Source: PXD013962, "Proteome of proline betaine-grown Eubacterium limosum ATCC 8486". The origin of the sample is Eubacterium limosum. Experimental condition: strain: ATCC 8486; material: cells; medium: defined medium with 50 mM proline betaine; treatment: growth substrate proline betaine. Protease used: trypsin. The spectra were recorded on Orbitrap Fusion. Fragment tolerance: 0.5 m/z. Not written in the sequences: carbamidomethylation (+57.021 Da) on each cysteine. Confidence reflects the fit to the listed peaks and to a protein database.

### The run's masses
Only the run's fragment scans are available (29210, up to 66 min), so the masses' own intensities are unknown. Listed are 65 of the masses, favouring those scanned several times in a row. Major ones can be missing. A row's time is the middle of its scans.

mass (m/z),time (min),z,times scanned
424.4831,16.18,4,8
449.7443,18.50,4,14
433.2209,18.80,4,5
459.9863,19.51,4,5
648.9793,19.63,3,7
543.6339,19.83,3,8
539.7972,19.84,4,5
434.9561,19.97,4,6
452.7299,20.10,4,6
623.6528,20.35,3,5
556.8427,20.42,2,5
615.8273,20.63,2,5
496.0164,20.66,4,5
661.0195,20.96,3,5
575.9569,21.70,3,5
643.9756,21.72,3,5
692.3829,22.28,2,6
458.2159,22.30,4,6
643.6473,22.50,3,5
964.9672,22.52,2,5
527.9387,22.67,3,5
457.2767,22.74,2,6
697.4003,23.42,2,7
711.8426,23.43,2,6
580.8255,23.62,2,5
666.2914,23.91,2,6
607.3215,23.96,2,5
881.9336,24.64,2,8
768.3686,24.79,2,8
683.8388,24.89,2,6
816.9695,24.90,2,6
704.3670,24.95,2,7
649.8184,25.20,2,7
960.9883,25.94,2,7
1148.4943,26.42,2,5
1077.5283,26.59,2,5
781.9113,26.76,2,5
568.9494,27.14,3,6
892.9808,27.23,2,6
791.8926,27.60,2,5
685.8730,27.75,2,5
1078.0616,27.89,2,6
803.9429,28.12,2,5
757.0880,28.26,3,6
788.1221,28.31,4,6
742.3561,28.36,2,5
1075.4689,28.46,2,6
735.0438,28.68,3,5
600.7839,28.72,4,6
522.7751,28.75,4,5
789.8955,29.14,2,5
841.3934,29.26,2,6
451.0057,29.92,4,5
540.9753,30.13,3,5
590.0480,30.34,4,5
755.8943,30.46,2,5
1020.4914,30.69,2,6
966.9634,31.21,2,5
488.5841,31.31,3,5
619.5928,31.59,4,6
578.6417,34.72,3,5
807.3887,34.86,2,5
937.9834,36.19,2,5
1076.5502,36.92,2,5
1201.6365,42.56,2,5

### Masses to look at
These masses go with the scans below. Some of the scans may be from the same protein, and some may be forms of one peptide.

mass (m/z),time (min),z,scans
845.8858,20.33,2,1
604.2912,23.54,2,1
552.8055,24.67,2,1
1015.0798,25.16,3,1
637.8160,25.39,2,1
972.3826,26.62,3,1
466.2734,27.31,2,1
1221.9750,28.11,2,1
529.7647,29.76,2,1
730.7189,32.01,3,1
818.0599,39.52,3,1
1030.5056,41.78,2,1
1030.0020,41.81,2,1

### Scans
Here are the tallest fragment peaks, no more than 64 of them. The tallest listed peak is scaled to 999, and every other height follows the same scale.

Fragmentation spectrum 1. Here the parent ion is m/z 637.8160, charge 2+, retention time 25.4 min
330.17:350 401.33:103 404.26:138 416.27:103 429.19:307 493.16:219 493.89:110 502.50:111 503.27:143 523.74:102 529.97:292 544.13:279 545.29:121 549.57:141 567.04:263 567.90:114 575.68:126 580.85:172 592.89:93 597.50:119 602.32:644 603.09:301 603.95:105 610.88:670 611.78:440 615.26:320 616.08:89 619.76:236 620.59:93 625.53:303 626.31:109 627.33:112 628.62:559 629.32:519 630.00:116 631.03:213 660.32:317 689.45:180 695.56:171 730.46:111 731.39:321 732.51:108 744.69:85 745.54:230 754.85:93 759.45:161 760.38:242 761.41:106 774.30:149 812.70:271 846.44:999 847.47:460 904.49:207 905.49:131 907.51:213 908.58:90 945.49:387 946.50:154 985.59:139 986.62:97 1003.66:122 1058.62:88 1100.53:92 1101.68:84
Annotated peaks: 416.27 -> y3 +LQR, 545.29 -> y4 +E, 660.32 -> y5 +D, 731.39 -> y6 +A, 846.44 -> y7 +D, 945.49 -> y8 +V, 1058.62 -> y9 +L, 529.97 -> y9++, 330.17 -> b3 +TDL, 429.19 -> b4 +V, 615.26 -> b6 +DA, 730.46 -> b7 +D, 1100.53 -> b10 +ELQ, 401.33 -> a4, 628.62 -> p-H2O++, 616.08 -> b6 isotope, 732.51 -> y6 isotope, 847.47 -> y7 isotope, 946.50 -> y8 isotope
Match: TDLVDADELQR (99%)
From: Small ribosomal subunit biogenesis GTPase RsgA (rsgA, A0ABT5ULJ1)

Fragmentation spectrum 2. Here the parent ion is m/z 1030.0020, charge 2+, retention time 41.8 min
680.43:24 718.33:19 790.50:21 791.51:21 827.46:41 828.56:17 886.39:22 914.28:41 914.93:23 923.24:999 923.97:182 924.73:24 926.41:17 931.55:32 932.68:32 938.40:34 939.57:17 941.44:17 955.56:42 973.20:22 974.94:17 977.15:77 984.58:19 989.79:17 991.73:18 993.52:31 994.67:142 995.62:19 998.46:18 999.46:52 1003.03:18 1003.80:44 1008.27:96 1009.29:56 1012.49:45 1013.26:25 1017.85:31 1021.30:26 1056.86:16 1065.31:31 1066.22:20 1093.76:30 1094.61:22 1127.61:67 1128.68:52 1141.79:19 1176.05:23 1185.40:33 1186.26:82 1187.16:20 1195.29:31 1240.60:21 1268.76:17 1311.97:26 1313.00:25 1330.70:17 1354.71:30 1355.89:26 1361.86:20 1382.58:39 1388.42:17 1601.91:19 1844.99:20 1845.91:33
Annotated peaks: 680.43 -> y6, 827.46 -> y7 +F, 955.56 -> y8 +Q, 1127.61 -> y10 +TA, 1240.60 -> y11 +I, 1354.71 -> y12 +N, 1844.99 -> y16, 923.24 -> y16++, 931.55 -> b8, 790.50 -> a7, 828.56 -> y7 isotope, 1128.68 -> y10 isotope, 1355.89 -> y12 isotope
Match: NVPFDMNITAQFFSDLAK picked at isotope +1 (85%)
From: Aspartokinase (PTZ04_06140, A0ABT5ULP5)

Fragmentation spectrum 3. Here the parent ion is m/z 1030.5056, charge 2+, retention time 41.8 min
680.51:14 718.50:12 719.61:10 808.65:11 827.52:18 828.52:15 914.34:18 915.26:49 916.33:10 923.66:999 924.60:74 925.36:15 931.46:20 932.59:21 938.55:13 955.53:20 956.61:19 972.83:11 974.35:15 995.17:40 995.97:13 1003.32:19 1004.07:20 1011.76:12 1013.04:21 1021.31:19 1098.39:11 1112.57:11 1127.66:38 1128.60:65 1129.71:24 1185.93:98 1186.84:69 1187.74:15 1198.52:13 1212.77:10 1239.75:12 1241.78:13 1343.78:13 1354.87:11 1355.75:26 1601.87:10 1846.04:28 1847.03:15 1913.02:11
Annotated peaks: 827.52 -> y7, 1128.60 -> y10 +TAQ(deam), 1355.75 -> y12 +NI, 1846.04 -> y16, 923.66 -> y16++, 1129.71 -> y10 isotope, 1847.03 -> y16 isotope
Match: NVPFDMNITAQ(deam)FFSDLAK picked at isotope +1 (45%); alternatively NVPFDMN(deam)ITAQFFSDLAK picked at isotope +1 (35%); alternatively NVPFDMNITAQFFSDLAK picked at isotope +2 (10%)
A deamidated peptide is hard to tell from a heavier isotope of the unmodified one.
From: Aspartokinase (PTZ04_06140, A0ABT5ULP5)

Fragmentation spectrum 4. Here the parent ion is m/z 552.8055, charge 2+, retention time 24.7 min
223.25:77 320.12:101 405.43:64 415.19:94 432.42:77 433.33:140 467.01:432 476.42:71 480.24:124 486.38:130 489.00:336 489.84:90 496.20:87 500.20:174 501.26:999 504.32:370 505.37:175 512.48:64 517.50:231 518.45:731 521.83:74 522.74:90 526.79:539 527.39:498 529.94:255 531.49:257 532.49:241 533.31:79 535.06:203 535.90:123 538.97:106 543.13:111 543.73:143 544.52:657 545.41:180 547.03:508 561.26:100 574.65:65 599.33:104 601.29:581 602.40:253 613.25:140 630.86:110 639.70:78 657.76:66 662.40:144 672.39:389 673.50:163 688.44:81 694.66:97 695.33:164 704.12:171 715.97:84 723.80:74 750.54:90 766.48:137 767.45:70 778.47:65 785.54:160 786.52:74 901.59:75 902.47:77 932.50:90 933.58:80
Annotated peaks: 601.29 -> y7, 672.39 -> y8 +A, 785.54 -> y9 +L, 932.50 -> y10 +F, 467.01 -> y10++, 320.12 -> b3 +TAF, 433.33 -> b4 +L, 504.32 -> b5 +A, 561.26 -> b6 +G, 901.59 -> b10, 415.19 -> b4-H2O, 486.38 -> b5-H2O, 405.43 -> a4, 476.42 -> a5, 543.73 -> p-H2O++, 602.40 -> y7 isotope, 673.50 -> y8 isotope, 786.52 -> y9 isotope
Match: TAFLAGPSGVGK (99%)
From: Small ribosomal subunit biogenesis GTPase RsgA (rsgA, A0ABT5ULJ1)

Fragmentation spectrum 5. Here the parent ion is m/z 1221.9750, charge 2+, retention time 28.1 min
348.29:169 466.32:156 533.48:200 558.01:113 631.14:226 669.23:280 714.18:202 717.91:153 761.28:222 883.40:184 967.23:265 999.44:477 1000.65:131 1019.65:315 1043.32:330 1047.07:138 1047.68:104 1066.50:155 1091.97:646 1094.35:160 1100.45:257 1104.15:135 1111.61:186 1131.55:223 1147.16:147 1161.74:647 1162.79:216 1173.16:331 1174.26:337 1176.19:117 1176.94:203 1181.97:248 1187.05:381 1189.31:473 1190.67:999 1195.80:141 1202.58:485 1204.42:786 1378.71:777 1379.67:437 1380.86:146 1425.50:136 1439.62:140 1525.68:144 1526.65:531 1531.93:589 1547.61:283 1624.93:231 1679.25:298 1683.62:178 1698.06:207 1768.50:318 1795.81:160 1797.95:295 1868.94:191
Annotated peaks: 533.48 -> y4, 761.28 -> y6 +LD, 1019.65 -> y8 +EE, 1378.71 -> y11 +EDD, 1525.68 -> y12 +F, 1624.93 -> y13 +V, 1868.94 -> y15 +DE, 999.44 -> y16++ +E, 1100.45 -> y18++ +SD, 1795.81 -> b16, 1047.68 -> b10-H2O, 1379.67 -> y11 isotope
Match: GDASDEDEVFEDDEELDEEQK (99%)
From: Small basic protein (B2M23_19240, A0AAC9W4A5)

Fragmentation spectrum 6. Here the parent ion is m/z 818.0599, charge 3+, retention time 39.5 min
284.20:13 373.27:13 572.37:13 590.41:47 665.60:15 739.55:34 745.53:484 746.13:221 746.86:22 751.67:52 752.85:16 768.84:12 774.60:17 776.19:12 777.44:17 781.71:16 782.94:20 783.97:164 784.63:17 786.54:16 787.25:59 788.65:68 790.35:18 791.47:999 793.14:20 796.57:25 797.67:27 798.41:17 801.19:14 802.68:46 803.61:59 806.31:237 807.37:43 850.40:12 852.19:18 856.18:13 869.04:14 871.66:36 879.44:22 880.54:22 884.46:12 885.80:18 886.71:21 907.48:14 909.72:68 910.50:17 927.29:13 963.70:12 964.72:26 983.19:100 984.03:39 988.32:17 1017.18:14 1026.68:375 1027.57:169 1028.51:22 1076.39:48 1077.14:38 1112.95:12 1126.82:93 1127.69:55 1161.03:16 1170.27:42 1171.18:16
Annotated peaks: 787.25 -> y15++, 909.72 -> y17++ +DE, 983.19 -> y18++ +F, 1026.68 -> y19++ +S, 1126.82 -> y21++ +TV, 1170.27 -> y22++ +S, 879.44 -> b8, 745.53 -> y21-H2O+++
Match: LSTVSFDEMLEMASLGAGVMHAR (90%)
From: Aspartokinase (PTZ04_06140, A0ABT5ULP5)

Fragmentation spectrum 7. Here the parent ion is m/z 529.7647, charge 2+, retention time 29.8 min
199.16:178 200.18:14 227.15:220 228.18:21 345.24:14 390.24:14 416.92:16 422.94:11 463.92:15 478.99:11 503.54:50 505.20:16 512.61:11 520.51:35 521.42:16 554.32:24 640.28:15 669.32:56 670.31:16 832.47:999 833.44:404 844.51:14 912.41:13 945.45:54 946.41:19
Annotated peaks: 554.32 -> y4, 669.32 -> y5 +D, 832.47 -> y6 +Y, 945.45 -> y7 +L, 227.15 -> b2 +IL, 912.41 -> b7, 199.16 -> a2, 670.31 -> y5 isotope, 833.44 -> y6 isotope, 946.41 -> y7 isotope
Match: ILYDFMEK (99%)
From: Aspartokinase (PTZ04_06140, A0ABT5ULP5)

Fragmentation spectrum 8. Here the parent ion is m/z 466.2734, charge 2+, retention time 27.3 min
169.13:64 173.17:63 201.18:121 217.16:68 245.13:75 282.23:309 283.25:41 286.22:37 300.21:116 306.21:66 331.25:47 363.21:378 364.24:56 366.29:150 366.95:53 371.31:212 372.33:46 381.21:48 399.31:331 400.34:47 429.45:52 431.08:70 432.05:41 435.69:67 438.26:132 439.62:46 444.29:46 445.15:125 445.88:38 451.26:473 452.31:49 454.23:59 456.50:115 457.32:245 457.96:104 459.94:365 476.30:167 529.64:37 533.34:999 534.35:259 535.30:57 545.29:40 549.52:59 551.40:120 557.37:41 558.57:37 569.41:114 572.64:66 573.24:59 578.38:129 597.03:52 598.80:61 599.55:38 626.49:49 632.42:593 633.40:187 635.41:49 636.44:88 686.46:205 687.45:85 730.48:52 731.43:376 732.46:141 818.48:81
Annotated peaks: 306.21 -> y2 +MR, 363.21 -> y3 +G, 476.30 -> y4 +I, 533.34 -> y5 +G, 632.42 -> y6 +V, 731.43 -> y7 +V, 366.29 -> y7++, 818.48 -> y8 +S, 201.18 -> b2 +LS, 300.21 -> b3 +V, 399.31 -> b4 +V, 569.41 -> b6 +GI, 626.49 -> b7 +G, 282.23 -> b3-H2O, 381.21 -> b4-H2O, 438.26 -> b5-H2O, 551.40 -> b6-H2O, 173.17 -> a2, 371.31 -> a4, 457.32 -> p-H2O++, 364.24 -> y3 isotope, 400.34 -> b4 isotope, 534.35 -> y5 isotope, 633.40 -> y6 isotope, 732.46 -> y7 isotope
Match: LSVVGIGMR (99%)
From: Aspartokinase (PTZ04_06140, A0ABT5ULP5)

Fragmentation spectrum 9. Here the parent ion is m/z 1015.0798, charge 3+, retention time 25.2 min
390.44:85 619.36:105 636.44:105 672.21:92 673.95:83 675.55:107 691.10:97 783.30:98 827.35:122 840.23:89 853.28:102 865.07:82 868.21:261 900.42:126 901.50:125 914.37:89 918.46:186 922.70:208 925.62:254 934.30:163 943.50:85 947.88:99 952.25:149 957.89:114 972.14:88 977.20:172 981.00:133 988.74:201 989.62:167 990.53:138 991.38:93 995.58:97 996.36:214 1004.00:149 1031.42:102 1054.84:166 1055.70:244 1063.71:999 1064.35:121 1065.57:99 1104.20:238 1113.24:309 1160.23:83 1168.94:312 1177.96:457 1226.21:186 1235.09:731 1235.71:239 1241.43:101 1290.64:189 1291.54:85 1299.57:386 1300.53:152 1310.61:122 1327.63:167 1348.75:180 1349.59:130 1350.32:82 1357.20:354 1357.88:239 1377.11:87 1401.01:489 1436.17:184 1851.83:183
Annotated peaks: 390.44 -> y3 +DKK, 619.36 -> y5 +ND, 868.21 -> y14++, 925.62 -> y15++ +D, 1063.71 -> y17++ +FE, 1113.24 -> y18++ +V, 1177.96 -> y19++ +E, 1235.09 -> y20++ +D, 1299.57 -> y21++ +E, 1357.20 -> y22++ +D, 1401.01 -> y23++ +S, 934.30 -> y23+++, 1436.17 -> y24++ +A, 957.89 -> y24+++, 996.36 -> y25+++ +D, 918.46 -> b9, 1327.63 -> b23++, 981.00 -> y16-H2O++, 1104.20 -> y18-H2O++, 1226.21 -> y20-H2O++, 1290.64 -> y21-H2O++, 672.21 -> b7-H2O, 900.42 -> b9-H2O
Match: GDASDEDEVFEDDEELDEEQKNDDKK (99%)
From: Small basic protein (B2M23_19240, A0AAC9W4A5)

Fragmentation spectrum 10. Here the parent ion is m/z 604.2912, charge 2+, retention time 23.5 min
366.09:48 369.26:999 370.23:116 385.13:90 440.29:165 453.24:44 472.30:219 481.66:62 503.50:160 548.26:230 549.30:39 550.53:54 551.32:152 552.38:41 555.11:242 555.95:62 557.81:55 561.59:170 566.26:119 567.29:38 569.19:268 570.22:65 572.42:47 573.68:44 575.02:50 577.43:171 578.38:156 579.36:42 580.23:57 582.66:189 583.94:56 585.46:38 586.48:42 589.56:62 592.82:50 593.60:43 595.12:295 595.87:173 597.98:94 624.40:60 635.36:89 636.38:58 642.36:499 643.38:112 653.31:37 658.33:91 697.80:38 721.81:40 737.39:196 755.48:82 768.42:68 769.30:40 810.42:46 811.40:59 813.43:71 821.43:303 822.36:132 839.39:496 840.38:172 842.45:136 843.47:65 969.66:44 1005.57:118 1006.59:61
Annotated peaks: 369.26 -> y3 +PPR, 440.29 -> y4 +A, 642.36 -> y6 +SD, 755.48 -> y7 +I, 842.45 -> y8 +S, 1005.57 -> y9 +Y, 503.50 -> y9++, 366.09 -> b3 +MAY, 453.24 -> b4 +S, 566.26 -> b5 +I, 653.31 -> b6 +S, 768.42 -> b7 +D, 839.39 -> b8 +A, 624.40 -> y6-H2O, 737.39 -> y7-H2O, 548.26 -> b5-H2O, 635.36 -> b6-H2O, 821.43 -> b8-H2O, 811.40 -> a8, 370.23 -> y3 isotope, 549.30 -> b5-H2O isotope, 567.29 -> b5 isotope, 643.38 -> y6 isotope, 769.30 -> b7 isotope, 822.36 -> b8-H2O isotope, 840.38 -> b8 isotope, 843.47 -> y8 isotope, 1006.59 -> y9 isotope
Match: MAYSISDAPPR (99%)
From: Aspartokinase (PTZ04_06140, A0ABT5ULP5)

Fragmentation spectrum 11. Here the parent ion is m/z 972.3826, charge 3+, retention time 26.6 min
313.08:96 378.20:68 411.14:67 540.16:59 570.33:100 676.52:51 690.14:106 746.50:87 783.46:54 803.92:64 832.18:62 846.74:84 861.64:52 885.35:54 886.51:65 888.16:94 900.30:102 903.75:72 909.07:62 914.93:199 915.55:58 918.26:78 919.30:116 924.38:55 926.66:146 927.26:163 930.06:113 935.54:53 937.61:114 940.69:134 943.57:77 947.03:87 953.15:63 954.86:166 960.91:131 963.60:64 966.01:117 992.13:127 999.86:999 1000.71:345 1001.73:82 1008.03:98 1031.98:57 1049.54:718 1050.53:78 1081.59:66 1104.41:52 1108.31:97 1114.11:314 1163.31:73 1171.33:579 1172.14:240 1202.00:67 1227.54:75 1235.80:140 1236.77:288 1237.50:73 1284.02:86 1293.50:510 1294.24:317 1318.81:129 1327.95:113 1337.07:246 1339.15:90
Relative to scan 9, this peptide measures about 128.09 Da lighter. Shared peaks include scan 9's b9. Moved by the same mass, divided by the ion's charge: that scan's y14++ to 803.92 (y13++ here), y15++ to 861.64 (y14++ here), y17++ to 999.86 (y16++ here), y20++ to 1171.33 (y19++ here), y21++ to 1235.80 (y20++ here).
Annotated peaks: 746.50 -> y12++, 803.92 -> y13++ +D, 861.64 -> y14++ +D, 999.86 -> y16++ +FE, 1171.33 -> y19++ +DEV, 1235.80 -> y20++ +E, 1293.50 -> y21++ +D, 690.14 -> b7, 918.26 -> b9 +EV, 1284.02 -> y21-H2O++, 313.08 -> b4-H2O, 900.30 -> b9-H2O, 947.03 -> b17-H2O++
Match: GDASDEDEVFEDDEELDEEQKNDDK (90%)
From: Small basic protein (B2M23_19240, A0AAC9W4A5)

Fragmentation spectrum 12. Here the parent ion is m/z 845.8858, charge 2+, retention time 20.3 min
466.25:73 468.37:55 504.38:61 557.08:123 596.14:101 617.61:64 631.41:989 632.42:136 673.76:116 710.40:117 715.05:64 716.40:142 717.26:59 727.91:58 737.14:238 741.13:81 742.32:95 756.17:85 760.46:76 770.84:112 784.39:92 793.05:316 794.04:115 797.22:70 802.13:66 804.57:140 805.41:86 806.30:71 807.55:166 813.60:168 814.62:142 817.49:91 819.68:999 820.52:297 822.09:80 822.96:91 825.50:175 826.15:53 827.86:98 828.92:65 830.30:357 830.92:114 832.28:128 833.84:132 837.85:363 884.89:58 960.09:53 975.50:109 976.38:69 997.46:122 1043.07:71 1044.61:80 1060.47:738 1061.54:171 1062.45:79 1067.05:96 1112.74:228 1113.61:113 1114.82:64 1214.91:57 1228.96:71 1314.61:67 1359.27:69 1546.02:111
Annotated peaks: 631.41 -> y6, 760.46 -> y7 +E, 975.50 -> y9 +QS, 1112.74 -> y10 +H, 557.08 -> y10++, 737.14 -> y13++ +SCL, 466.25 -> b4, 716.40 -> b6 +LH, 1060.47 -> b9 +QSE, 727.91 -> y13-H2O++, 837.85 -> p-NH3++, 632.42 -> y6 isotope, 717.26 -> b6 isotope, 976.38 -> y9 isotope, 1061.54 -> b9 isotope, 1113.61 -> y10 isotope
Match: FASCLHQSEPGCAVK (99%)
From: Small ribosomal subunit biogenesis GTPase RsgA (rsgA, A0ABT5ULJ1)

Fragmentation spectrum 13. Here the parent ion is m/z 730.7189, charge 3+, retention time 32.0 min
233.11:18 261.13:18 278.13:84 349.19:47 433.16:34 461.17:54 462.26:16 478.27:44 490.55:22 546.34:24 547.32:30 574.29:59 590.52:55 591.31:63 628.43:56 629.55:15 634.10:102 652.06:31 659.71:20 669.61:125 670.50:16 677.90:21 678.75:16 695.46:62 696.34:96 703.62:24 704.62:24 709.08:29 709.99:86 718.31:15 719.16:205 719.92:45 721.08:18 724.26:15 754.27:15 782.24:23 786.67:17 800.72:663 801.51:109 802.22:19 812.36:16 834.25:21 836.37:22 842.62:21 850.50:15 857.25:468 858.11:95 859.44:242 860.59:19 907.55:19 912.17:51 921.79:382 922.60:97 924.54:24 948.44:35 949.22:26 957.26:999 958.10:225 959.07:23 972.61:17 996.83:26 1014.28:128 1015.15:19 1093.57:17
Annotated peaks: 628.43 -> y6, 842.62 -> y8 +DV, 490.55 -> y9++ +H, 590.52 -> y11++ +SI, 634.10 -> y12++ +S, 669.61 -> y13++ +A, 719.16 -> y14++ +V, 800.72 -> y15++ +Y, 857.25 -> y16++ +I, 921.79 -> y17++ +E, 957.26 -> y18++ +A, 1014.28 -> y19++ +N, 278.13 -> b2 +YN, 349.19 -> b3 +A, 478.27 -> b4 +E, 591.31 -> b5 +I, 924.54 -> b8 +YVA, 782.24 -> b14++, 709.99 -> y14-H2O++, 461.17 -> b4-NH3, 574.29 -> b5-NH3, 836.37 -> b7-NH3, 462.26 -> b4-NH3 isotope, 629.55 -> y6 isotope
Match: YNAEIYVASSIHDVPGTLIK (99%)
From: Aspartokinase (PTZ04_06140, A0ABT5ULP5)

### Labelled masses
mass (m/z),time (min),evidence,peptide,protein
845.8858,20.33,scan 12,FASCLHQSEPGCAVK,rsgA
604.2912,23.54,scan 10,MAYSISDAPPR,Aspartokinase (A0ABT5ULP5)
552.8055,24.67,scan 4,TAFLAGPSGVGK,rsgA
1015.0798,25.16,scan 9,GDASDEDEVFEDDEELDEEQKNDDKK,Small basic protein (A0AAC9W4A5)
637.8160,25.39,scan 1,TDLVDADELQR,rsgA
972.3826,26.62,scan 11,GDASDEDEVFEDDEELDEEQKNDDK,Small basic protein (A0AAC9W4A5)
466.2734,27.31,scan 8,LSVVGIGMR,Aspartokinase (A0ABT5ULP5)
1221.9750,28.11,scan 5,GDASDEDEVFEDDEELDEEQK,Small basic protein (A0AAC9W4A5)
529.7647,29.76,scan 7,ILYDFMEK,Aspartokinase (A0ABT5ULP5)
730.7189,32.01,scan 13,YNAEIYVASSIHDVPGTLIK,Aspartokinase (A0ABT5ULP5)
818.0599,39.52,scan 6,LSTVSFDEMLEMASLGAGVMHAR,Aspartokinase (A0ABT5ULP5)
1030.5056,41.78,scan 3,NVPFDMNITAQ(deam)FFSDLAK picked at isotope +1 (uncertain),Aspartokinase (A0ABT5ULP5)
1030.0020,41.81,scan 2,NVPFDMNITAQFFSDLAK picked at isotope +1,Aspartokinase (A0ABT5ULP5)

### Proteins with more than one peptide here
- Scans 1, 4 and 12: 3 peptides of Small ribosomal subunit biogenesis GTPase RsgA (rsgA, A0ABT5ULJ1). These scans cover residues 120-130, 164-175 and 252-266 of its 296 residues.
- Scans 2, 3, 6, 7, 8, 10 and 13: 6 peptides of Aspartokinase (PTZ04_06140, A0ABT5ULP5). These scans cover residues 53-63, 191-213, 221-240, 270-287, 322-329 and 344-352 of its 404 residues.
- Scans 5, 9 and 11: 3 peptides of Small basic protein (B2M23_19240, A0AAC9W4A5). These scans cover residues 169-194 of its 208 residues.